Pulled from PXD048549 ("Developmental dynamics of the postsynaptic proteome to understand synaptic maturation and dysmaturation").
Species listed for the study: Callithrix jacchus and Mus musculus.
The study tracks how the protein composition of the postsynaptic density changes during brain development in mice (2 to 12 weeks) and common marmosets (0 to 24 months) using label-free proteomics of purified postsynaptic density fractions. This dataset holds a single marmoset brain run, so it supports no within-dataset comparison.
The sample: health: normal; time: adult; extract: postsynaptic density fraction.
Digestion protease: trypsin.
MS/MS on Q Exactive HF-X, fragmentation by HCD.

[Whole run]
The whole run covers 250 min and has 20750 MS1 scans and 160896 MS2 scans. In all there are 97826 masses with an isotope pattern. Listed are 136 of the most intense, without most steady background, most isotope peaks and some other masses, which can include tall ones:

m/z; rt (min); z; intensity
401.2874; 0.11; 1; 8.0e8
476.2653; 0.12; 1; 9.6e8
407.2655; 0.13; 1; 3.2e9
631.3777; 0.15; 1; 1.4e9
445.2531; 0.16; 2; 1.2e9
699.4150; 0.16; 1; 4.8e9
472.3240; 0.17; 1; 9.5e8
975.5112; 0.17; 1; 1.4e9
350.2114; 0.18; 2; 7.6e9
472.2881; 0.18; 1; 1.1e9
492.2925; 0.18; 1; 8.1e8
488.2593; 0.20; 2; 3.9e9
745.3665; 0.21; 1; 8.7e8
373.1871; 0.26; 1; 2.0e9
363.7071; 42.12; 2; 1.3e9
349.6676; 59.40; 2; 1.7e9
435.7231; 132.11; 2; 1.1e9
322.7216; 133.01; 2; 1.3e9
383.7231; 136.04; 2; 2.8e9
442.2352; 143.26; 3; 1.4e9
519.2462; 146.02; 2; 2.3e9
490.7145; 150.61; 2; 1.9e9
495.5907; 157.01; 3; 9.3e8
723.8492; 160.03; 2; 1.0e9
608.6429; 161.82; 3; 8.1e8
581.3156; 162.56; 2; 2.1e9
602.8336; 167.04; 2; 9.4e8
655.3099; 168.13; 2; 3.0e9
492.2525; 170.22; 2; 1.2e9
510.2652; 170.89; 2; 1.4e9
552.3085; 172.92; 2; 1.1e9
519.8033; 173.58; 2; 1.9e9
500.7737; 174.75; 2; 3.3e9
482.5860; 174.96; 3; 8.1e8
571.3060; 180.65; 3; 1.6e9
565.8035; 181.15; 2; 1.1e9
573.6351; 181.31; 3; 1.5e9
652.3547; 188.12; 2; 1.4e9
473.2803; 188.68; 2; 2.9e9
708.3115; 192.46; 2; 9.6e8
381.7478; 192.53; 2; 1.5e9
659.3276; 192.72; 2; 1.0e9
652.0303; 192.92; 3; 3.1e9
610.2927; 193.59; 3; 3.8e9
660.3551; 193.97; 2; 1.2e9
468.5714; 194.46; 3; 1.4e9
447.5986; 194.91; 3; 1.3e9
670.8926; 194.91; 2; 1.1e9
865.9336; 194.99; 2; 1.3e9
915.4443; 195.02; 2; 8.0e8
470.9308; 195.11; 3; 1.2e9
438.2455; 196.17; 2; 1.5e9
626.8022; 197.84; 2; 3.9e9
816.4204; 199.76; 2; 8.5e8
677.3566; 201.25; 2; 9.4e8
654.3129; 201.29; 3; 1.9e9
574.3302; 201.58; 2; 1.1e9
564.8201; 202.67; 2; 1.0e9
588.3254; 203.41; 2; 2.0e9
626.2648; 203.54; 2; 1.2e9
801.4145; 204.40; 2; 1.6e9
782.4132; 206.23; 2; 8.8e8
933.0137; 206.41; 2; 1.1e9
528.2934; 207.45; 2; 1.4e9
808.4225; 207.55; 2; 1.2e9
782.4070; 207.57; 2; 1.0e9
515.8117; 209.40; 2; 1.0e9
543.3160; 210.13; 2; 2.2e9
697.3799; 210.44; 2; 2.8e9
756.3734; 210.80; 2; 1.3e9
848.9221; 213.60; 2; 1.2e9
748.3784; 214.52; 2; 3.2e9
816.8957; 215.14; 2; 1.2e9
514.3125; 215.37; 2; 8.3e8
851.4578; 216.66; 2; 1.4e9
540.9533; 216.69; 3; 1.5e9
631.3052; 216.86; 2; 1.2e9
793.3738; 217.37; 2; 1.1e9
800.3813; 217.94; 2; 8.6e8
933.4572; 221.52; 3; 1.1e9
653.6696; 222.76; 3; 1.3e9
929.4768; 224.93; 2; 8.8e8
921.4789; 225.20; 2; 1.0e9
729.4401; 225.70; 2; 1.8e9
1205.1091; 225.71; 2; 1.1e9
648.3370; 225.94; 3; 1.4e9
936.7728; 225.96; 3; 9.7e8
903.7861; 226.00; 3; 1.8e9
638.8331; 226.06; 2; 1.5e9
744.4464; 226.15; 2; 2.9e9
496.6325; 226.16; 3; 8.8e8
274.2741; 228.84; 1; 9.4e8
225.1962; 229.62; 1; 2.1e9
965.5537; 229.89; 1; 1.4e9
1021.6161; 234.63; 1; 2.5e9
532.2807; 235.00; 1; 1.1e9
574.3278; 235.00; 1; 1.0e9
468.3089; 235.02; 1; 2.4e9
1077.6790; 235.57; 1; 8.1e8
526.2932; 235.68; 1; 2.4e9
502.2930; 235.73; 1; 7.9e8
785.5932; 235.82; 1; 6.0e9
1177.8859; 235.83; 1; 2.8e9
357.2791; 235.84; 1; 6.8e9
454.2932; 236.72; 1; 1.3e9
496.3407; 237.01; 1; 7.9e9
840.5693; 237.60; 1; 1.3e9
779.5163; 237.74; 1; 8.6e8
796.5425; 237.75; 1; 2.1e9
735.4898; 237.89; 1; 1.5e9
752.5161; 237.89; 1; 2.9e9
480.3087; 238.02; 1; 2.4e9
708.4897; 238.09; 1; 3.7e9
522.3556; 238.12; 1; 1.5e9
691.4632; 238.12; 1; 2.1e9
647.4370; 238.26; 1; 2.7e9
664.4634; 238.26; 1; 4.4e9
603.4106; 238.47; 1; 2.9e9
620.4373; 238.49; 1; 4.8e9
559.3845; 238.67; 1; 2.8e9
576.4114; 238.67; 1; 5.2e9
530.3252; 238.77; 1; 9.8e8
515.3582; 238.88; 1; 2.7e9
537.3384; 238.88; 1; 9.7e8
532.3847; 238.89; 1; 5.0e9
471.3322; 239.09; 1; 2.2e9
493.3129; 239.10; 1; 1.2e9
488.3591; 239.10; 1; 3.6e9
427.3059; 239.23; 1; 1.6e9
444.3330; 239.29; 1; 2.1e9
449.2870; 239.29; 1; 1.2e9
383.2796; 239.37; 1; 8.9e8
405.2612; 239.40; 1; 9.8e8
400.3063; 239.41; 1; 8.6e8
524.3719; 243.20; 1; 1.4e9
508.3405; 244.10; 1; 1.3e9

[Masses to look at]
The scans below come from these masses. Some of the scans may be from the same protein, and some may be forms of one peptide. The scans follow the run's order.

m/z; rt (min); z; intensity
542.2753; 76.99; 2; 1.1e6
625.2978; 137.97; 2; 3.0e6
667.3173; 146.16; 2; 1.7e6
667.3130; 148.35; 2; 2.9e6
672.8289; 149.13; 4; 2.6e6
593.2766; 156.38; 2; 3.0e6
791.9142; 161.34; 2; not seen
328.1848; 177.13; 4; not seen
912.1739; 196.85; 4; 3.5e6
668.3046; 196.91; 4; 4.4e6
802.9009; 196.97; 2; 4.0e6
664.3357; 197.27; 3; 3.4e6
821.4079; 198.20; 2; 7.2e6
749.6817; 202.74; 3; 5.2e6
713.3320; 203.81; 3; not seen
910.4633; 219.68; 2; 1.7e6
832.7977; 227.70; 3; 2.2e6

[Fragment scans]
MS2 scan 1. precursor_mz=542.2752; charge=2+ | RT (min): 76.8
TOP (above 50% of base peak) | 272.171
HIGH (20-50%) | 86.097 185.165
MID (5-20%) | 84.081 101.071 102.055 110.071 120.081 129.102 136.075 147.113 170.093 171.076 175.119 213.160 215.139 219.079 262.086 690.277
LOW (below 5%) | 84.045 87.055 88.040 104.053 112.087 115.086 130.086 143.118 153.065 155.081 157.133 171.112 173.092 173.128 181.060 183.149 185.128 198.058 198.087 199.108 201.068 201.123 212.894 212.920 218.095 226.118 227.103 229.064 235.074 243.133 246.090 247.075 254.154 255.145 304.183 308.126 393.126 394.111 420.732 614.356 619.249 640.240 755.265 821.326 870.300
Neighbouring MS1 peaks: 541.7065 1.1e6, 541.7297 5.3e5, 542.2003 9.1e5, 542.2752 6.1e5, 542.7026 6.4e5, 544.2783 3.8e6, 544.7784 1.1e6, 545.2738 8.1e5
Ion assignments: y1+ (175.119), y6+ (614.356), y8++ (420.732), a2+ (87.055), imm(E-H2O) (84.045), imm(L/I) (86.097), imm(E) (102.055), imm(R-NH3) (112.087)
Suggested sequence: GGEPEGALPTR
Chance of being right: 85%
Could also be: GGEPEGALTPR (5%)
The order of two neighbouring residues is in doubt.
Protein: Centrosomal protein 170B (CEP170B, F7EKE8)

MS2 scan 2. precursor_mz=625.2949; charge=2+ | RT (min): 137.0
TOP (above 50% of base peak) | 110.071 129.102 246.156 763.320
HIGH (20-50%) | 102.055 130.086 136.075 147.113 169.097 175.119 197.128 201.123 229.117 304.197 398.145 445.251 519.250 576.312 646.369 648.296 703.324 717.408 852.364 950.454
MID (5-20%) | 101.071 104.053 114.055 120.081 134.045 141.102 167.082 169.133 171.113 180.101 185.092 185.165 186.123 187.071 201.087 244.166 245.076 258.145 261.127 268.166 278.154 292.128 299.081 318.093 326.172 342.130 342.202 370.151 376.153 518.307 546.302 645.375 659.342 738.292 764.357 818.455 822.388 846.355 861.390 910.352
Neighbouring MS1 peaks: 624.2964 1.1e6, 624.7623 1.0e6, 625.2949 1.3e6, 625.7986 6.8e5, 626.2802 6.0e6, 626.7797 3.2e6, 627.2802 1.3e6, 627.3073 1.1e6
Ion assignments: y1+ (175.119), y7+ (852.364), b2+ (169.097), b3+ (268.166), y6-NH3+ (738.292), b9-NH3+ (910.352), a2+ (141.102), imm(Q) (101.071), imm(E) (102.055), imm(F) (120.081)
Suggested sequence: APVEPQGC(cm)SFR isolated at M+1
Chance of being right: 30%
Could also be: none found
Protein: Centrosomal protein 170B (CEP170B, F7EKE8), if the peptide is right

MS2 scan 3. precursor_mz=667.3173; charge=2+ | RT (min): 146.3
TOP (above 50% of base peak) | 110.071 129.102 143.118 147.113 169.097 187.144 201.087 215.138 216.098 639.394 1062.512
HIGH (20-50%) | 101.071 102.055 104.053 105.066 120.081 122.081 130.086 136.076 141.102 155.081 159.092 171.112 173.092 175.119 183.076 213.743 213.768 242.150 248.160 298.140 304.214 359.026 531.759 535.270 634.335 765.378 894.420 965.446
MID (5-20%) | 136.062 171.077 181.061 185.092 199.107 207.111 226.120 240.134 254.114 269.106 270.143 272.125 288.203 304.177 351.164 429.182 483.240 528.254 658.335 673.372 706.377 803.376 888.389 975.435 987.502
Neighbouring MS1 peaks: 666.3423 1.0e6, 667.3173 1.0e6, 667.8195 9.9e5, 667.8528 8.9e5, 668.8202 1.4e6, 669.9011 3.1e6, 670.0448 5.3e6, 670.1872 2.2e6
Ion assignments: y1+ (147.113), y2+ (248.160), y5+ (535.270), y6+ (634.335), y7+ (765.378), y8+ (894.420), y9+ (965.446), y9++ (483.240), y10+ (1062.512), y10++ (531.759), b2+ (201.087), b3+ (272.125), y1-H2O+ (129.102), y1-NH3+ (130.086), b2-H2O+ (183.076), b3-H2O+ (254.114), b4-H2O+ (351.164), a1+ (102.055), a2+ (173.092), internal AAP (240.134), internal PAE (298.140), internal PAEM (429.182), imm(M) (104.053)
Suggested sequence: EAAPAEMVSAETK
Chance of being right: 99%
Could also be: none found
Protein: Centrosomal protein 170B (CEP170B, F7EKE8)

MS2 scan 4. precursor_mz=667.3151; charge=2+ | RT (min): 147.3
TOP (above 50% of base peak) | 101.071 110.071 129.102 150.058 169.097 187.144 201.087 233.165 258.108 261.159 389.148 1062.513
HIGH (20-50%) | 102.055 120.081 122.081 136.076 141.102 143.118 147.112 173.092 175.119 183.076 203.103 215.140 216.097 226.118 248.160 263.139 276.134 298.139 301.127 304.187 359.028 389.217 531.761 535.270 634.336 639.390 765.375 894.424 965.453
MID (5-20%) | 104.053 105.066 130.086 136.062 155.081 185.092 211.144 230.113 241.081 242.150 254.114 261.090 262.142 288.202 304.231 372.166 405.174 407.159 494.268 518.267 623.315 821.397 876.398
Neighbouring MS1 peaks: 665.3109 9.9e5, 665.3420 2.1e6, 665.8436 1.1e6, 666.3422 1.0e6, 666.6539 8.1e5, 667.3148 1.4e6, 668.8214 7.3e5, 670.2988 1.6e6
The same precursor as scan 3. Recurring here: scan 3's y2+, y5+, y6+, y7+, y8+, y9+, y10+ and y10++.
Ion assignments: y1+ (147.112), y2+ (248.160), y5+ (535.270), y6+ (634.336), y7+ (765.375), y8+ (894.424), y9+ (965.453), y10+ (1062.513), y10++ (531.761), b2+ (201.087), y1-H2O+ (129.102), y1-NH3+ (130.086), y8-H2O+ (876.398), b2-H2O+ (183.076), b3-H2O+ (254.114), a1+ (102.055), a2+ (173.092), internal PAE (298.139), imm(M) (104.053)
Suggested sequence: EAAPAEMVSAETK
Chance of being right: 90%
Could also be: none found
Protein: Centrosomal protein 170B (CEP170B, F7EKE8)

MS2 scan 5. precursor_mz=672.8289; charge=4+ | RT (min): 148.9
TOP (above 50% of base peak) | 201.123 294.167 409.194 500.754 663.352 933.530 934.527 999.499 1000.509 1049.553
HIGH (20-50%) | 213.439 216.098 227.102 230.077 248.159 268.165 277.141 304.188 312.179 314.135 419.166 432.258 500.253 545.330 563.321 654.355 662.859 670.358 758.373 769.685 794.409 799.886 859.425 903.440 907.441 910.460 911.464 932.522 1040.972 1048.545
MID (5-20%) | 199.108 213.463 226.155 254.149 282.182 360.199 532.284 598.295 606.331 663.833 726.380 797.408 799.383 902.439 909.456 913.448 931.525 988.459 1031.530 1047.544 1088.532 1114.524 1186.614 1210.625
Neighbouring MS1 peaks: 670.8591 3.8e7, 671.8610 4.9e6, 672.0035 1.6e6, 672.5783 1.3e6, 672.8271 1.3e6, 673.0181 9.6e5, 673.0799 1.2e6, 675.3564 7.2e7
Ion assignments: y4+ (360.199), y6+ (532.284), y8+ (758.373), y9+ (859.425), y10+ (988.459), y16++ (799.383), y21++ (1040.972), b3+ (254.149), b11+ (1088.532), b6-H2O++ (294.167), a3+ (226.155), y16++ isotope (799.886)
Suggested sequence: GPVLTHPPSSDVTASNHETPEATGAGR isolated at M+3
Chance of being right: 90%
Could also be: none found
Protein: Centrosomal protein 170B (CEP170B, F7EKE8)

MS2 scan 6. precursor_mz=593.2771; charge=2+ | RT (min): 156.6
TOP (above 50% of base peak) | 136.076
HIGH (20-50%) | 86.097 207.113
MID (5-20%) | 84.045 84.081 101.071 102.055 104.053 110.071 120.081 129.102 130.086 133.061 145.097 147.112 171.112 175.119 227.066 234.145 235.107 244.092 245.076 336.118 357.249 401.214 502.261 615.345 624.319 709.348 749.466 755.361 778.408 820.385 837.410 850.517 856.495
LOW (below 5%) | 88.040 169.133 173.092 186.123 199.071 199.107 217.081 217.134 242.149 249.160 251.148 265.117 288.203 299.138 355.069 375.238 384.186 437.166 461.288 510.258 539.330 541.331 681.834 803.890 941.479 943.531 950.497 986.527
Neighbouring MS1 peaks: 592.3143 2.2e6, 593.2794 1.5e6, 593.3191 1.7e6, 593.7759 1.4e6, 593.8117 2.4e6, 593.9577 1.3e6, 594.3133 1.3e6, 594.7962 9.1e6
Ion assignments: y1+ (175.119), y3+ (401.214), y4+ (502.261), y5+ (615.345), y6+ (778.408), y7+ (941.479), b2+ (245.076), y3-NH3+ (384.186), b2-H2O+ (227.066), a1+ (102.055), a2+ (217.081), internal TP-CO (171.112), internal TP (199.107), imm(E-H2O) (84.045), imm(L/I) (86.097), imm(D) (88.040), imm(Y) (136.076)
Suggested sequence: EDYYLTPER
Chance of being right: 99%
Could also be: none found
Protein: non-specific serine/threonine protein kinase (LMTK3, F6PPM7)

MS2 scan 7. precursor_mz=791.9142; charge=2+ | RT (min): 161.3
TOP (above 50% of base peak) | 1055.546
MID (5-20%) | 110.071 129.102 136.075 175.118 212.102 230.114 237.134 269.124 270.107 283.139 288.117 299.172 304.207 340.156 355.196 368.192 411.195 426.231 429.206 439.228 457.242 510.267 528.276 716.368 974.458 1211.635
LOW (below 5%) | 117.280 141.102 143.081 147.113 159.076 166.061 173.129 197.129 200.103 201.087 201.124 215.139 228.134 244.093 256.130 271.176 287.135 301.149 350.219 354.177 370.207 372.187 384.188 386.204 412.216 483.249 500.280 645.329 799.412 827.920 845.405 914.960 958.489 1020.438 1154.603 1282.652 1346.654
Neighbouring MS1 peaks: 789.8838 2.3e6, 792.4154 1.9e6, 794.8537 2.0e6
Ion assignments: y1+ (175.118), y6+ (645.329), y7+ (716.368), y8+ (845.405), y9+ (958.489), y10+ (1055.546), y11+ (1154.603), y12+ (1211.635), y13+ (1282.652), b2+ (143.081), b3+ (230.114), b4+ (301.149), b5+ (372.187), b6+ (429.206), b7+ (528.276), b3-H2O+ (212.102), b4-H2O+ (283.139), b5-H2O+ (354.177), b6-H2O+ (411.195), b7-H2O+ (510.267), a7+ (500.280), internal AS (159.076), internal VP (197.129), internal AAG (200.103), internal EA (201.087), internal QV (228.134), internal GGE (244.093), internal SAAG (287.135), internal AAGV (299.172)
Suggested sequence: AASAAGVPLEAGGEQVR
Chance of being right: 99%
Could also be: none found
Protein: Centrosomal protein 170B (CEP170B, F7EKE8)

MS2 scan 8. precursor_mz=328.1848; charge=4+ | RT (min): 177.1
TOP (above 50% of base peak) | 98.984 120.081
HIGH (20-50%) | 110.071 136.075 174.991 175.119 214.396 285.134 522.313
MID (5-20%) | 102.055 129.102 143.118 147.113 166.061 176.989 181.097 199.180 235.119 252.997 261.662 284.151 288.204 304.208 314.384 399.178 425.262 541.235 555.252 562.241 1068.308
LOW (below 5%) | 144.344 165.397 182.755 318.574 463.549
Ion assignments: y1+ (175.119), y2+ (288.204), y3+ (425.262), y4+ (522.313), y4++ (261.662), b2+ (285.134), b3+ (399.178), b4+ (562.241), internal PH (235.119), imm(H) (110.071), imm(F) (120.081), imm(Y) (136.075)
Suggested sequence: FHNYILPHLR
Chance of being right: 99%
Could also be: none found
Protein: Transmembrane protein 240 (Tmem240, B2RWJ3, Mus musculus)

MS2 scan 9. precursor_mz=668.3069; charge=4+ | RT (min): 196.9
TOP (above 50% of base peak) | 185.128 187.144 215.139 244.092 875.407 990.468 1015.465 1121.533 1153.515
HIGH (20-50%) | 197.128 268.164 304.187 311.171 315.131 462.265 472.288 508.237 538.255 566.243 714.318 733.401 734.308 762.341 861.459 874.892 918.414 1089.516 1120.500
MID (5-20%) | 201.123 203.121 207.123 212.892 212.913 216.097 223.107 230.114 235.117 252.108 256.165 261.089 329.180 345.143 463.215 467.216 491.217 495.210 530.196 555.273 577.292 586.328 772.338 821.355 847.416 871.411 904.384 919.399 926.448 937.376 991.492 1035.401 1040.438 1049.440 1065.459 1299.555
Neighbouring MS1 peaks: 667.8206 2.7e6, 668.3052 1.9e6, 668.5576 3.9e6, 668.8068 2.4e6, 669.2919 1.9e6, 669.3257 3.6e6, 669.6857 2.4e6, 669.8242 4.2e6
Ion assignments: y4+ (462.265), y5+ (577.292), y7+ (821.355), y8+ (918.414), y9+ (1015.465), y9++ (508.237), y13++ (734.308), y16++ (874.892), b3+ (244.092), b6-H2O+ (467.216), a3+ (216.097), internal GGH (252.108), internal AIA (256.165)
Suggested sequence: GDAIAGWGGHPALGC(cm)PHPPEDDSSLR
Chance of being right: 90%
Could also be: none found
Protein: non-specific serine/threonine protein kinase (LMTK3, F6PPM7)

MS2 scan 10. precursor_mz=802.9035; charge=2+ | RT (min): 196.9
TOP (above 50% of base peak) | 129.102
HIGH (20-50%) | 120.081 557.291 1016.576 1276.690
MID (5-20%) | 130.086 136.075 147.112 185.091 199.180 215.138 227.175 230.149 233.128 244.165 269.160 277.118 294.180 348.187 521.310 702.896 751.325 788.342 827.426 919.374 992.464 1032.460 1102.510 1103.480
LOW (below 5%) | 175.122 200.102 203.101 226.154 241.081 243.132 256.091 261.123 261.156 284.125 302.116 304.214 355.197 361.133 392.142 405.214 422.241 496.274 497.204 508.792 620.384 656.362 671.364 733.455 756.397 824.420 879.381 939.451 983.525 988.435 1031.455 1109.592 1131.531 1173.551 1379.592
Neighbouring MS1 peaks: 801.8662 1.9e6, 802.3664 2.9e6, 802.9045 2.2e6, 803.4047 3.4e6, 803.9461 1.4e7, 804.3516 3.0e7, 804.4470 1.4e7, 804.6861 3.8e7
Ion assignments: y1+ (147.112), y2+ (261.156), y3+ (348.187), y6+ (751.325), y7+ (879.381), y8+ (992.464), b2+ (227.175), y1-H2O+ (129.102), y1-NH3+ (130.086), y9-H2O+ (1102.510), a2+ (199.180)
Suggested sequence: LLEEQLQC(cm)EISNK
Chance of being right: 90%
Could also be: none found
Protein: Kinectin 1 (KTN1, A0A2R8MHR7)

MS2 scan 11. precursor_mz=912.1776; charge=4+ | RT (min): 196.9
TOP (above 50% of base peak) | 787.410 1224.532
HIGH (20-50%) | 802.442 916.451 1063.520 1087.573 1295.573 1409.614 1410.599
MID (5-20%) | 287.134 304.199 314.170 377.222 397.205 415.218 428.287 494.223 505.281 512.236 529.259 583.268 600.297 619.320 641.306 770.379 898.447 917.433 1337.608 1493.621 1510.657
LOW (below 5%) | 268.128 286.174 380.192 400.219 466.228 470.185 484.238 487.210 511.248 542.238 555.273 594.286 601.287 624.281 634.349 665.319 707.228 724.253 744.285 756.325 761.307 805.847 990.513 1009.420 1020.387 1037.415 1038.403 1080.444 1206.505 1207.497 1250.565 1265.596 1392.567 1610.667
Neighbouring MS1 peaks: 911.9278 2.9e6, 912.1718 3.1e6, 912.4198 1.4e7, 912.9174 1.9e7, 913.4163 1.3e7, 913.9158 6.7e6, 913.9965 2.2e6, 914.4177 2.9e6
Ion assignments: y6+ (634.349), y8+ (802.442), y10+ (990.513), y11+ (1087.573), y28+++ (917.433), b3+ (380.192), b5+ (594.286), b6+ (665.319), b10+ (1009.420), b11+ (1080.444), b16++ (756.325), y12-NH3++ (601.287), b16-H2O+ (1493.621)
Suggested sequence: EIHDVAGDGDALSSSGPAHSSSFSNMPSTPASTISAR isolated at M+2
Chance of being right: 85%
Could also be: EIHDVAGDGDALSSSGPAHSSSFSN(deam)MPSTPASTISAR isolated at M+1 (5%)
A deamidated peptide is hard to tell from a heavier isotope of the unmodified one.
Protein: Centrosomal protein 170B (CEP170B, F7EKE8)

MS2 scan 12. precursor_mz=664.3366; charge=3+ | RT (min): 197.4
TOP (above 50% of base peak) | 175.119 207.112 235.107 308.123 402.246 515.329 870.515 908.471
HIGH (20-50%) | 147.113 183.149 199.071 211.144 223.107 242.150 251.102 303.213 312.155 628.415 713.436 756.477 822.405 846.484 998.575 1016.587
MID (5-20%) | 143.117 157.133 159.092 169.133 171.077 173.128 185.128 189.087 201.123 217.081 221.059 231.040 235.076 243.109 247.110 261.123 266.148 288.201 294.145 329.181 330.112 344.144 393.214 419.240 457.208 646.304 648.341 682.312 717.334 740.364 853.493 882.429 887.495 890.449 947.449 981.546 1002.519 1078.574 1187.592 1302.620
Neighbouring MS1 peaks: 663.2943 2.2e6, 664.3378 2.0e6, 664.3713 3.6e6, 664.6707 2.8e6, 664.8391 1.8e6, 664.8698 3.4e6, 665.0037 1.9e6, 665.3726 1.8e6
Ion assignments: y1+ (175.119), y2+ (303.213), y6+ (713.436), y8+ (887.495), y9+ (1002.519), y11+ (1187.592), y12+ (1302.620), y13++ (717.334), y15++ (822.405), b2+ (235.107), a2+ (207.112), internal PLMD (457.208)
Suggested sequence: AYIPLMDNADSSPVVDKR
Chance of being right: 99%
Could also be: none found
Protein: Kinectin 1 (KTN1, A0A2R8MHR7)

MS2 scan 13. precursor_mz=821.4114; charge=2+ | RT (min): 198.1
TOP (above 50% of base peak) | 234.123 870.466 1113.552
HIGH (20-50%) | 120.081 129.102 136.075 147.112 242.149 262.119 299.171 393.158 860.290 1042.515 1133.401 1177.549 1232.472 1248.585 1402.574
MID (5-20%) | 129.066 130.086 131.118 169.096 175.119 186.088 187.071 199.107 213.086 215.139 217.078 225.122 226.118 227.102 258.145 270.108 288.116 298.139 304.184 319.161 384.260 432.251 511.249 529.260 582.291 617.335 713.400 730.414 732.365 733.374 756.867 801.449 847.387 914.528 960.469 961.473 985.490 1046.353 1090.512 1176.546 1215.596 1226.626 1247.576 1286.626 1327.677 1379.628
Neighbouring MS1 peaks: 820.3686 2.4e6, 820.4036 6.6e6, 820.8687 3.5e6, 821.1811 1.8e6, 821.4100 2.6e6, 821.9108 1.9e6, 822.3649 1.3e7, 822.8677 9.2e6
Ion assignments: y1+ (175.119), y8+ (870.466), y9+ (985.490), y10+ (1042.515), y11+ (1113.552), y12+ (1226.626), y13+ (1327.677), b2+ (129.066), b3+ (186.088), b6+ (529.260), b6-H2O+ (511.249), b7-H2O+ (582.291), internal LAG (242.149), internal GDP (270.108), internal GET (288.116), internal PAE (298.139)
Suggested sequence: GAGETLAGDPAEVLGER
Chance of being right: 99%
Could also be: none found
Protein: non-specific serine/threonine protein kinase (LMTK3, F6PPM7)

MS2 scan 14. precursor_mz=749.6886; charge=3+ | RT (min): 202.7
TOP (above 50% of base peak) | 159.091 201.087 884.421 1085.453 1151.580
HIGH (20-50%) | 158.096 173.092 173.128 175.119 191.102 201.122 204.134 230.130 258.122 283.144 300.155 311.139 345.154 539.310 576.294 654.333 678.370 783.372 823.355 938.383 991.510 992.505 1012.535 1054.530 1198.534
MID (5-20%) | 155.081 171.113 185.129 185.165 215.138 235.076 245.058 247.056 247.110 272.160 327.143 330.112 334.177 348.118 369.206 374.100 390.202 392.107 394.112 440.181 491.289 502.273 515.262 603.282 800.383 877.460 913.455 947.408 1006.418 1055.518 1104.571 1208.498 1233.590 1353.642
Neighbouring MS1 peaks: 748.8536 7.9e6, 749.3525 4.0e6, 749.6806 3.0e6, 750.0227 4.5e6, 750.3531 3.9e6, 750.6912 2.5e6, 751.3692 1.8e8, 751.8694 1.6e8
Ion assignments: y1+ (175.119), y5+ (539.310), y6+ (654.333), y7+ (783.372), y8+ (884.421), y10+ (1054.530), y11+ (1151.580), y11++ (576.294), y13+ (1353.642), b2+ (258.122), b3+ (345.154), b3-H2O+ (327.143), a2+ (230.130), internal ASL (272.160), internal LAD (300.155), imm(W) (159.091)
Suggested sequence: WASLADSYSDPGLTEDGLGHR
Chance of being right: 90%
Could also be: none found
Protein: Centrosomal protein 170B (CEP170B, F7EKE8)

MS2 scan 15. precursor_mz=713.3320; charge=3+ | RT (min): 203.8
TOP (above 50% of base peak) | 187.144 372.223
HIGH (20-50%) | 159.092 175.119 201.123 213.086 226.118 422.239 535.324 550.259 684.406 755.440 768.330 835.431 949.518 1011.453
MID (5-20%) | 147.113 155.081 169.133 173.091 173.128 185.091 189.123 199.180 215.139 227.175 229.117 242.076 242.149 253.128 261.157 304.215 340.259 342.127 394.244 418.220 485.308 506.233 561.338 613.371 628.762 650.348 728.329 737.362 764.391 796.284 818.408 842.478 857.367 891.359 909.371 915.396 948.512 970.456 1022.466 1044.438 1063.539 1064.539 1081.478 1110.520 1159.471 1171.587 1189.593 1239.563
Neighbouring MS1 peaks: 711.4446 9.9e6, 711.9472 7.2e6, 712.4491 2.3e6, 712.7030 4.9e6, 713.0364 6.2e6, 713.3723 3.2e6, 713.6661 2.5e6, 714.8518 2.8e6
Ion assignments: y1+ (147.113), y5+ (728.329), y6+ (857.367), y7+ (970.456), y8-NH3+ (1081.478), b7-H2O+ (796.284), b8-H2O+ (909.371), b9-H2O+ (1022.466), a2+ (173.091)
Suggested sequence: EADEMHTLLQLEC(cm)EKYK
Chance of being right: 90%
Could also be: none found
Protein: Kinectin 1 (KTN1, A0A2R8MHR7)

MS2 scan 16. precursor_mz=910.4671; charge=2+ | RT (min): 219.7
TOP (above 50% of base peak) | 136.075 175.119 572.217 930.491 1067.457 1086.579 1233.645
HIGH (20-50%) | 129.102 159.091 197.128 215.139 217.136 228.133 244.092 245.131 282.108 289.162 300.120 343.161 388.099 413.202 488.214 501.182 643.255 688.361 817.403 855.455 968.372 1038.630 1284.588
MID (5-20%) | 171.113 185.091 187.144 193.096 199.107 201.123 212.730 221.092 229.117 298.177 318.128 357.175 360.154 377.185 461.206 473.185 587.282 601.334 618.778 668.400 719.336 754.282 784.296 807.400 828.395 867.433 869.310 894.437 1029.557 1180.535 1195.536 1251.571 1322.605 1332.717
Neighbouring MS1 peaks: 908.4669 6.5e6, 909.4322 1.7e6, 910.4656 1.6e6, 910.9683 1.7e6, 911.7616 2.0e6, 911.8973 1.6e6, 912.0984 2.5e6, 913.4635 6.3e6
Ion assignments: y1+ (175.119), y5+ (601.334), y6+ (688.361), y7+ (817.403), y8+ (930.491), y9+ (1029.557), y10+ (1086.579), y11+ (1233.645), y12+ (1332.717), b2+ (245.131), b3+ (360.154), b4+ (488.214), b5+ (587.282), a2+ (217.136), internal DQV (343.161), internal IDQ (357.175)
Suggested sequence: MIDQVFGVLESPELSR
Chance of being right: 99%
Could also be: none found
Protein: Centrosomal protein 170B (CEP170B, F7EKE8)

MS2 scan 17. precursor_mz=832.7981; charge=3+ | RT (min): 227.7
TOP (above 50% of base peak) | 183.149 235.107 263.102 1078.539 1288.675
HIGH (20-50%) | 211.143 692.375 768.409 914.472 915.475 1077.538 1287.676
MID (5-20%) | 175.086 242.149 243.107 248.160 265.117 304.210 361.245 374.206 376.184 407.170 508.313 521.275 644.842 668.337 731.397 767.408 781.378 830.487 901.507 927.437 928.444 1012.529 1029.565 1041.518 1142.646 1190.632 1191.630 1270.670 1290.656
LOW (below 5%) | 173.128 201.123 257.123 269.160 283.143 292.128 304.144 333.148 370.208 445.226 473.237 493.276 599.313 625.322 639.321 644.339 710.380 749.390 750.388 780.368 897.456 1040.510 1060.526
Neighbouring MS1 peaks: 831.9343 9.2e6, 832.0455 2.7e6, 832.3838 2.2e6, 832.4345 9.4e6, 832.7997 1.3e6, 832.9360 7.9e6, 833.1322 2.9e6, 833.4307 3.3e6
Ion assignments: y2+ (248.160), y3+ (361.245), y6+ (731.397), y8+ (901.507), y9+ (1029.565), y10+ (1142.646), b2+ (201.123), y9-NH3+ (1012.529), b6-H2O+ (625.322), a2+ (173.128)
Suggested sequence: SLNQTVTQLQQLLQAVNQQLTK
Chance of being right: 75%
Could also be: none found
Protein: Kinectin 1 (KTN1, A0A2R8MHR7), if the peptide is right

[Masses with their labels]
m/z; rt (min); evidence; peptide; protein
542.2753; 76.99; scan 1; GGEPEGALPTR; CEP170B
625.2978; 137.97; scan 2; APVEPQGC(cm)SFR isolated at M+1 (only a guess); CEP170B, if the peptide is right
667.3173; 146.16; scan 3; EAAPAEMVSAETK; CEP170B
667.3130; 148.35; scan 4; EAAPAEMVSAETK; CEP170B
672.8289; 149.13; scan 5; GPVLTHPPSSDVTASNHETPEATGAGR isolated at M+3; CEP170B
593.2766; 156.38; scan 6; EDYYLTPER; LMTK3
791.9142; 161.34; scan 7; AASAAGVPLEAGGEQVR; CEP170B
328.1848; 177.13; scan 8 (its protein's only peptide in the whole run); FHNYILPHLR; Tmem240 (rests on one peptide)
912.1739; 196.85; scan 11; EIHDVAGDGDALSSSGPAHSSSFSNMPSTPASTISAR isolated at M+2; CEP170B
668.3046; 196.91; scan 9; GDAIAGWGGHPALGC(cm)PHPPEDDSSLR; LMTK3
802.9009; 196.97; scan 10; LLEEQLQC(cm)EISNK; KTN1
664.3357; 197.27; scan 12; AYIPLMDNADSSPVVDKR; KTN1
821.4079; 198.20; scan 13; GAGETLAGDPAEVLGER; LMTK3
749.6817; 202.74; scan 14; WASLADSYSDPGLTEDGLGHR; CEP170B
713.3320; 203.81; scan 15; EADEMHTLLQLEC(cm)EKYK; KTN1
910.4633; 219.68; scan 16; MIDQVFGVLESPELSR; CEP170B
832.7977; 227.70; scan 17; SLNQTVTQLQQLLQAVNQQLTK (uncertain); KTN1, if the peptide is right

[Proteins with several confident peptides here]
- Scans 1, 3, 4, 5, 7, 11, 14 and 16: 7 peptides of Centrosomal protein 170B (CEP170B, F7EKE8). These scans cover residues 331-343, 399-415, 617-632, 695-726, 1075-1101 and 1365-1401 of its 1611 residues. Scan 2 may belong here too.
- Scans 6, 9 and 13: 3 peptides of non-specific serine/threonine protein kinase (LMTK3, F6PPM7). These scans cover residues 320-328, 636-652 and 706-731 of its 1482 residues.
- Scans 10, 12 and 15: 3 peptides of Kinectin 1 (KTN1, A0A2R8MHR7). These scans cover residues 232-249, 684-696 and 1124-1140 of its 1415 residues. Scan 17 may belong here too.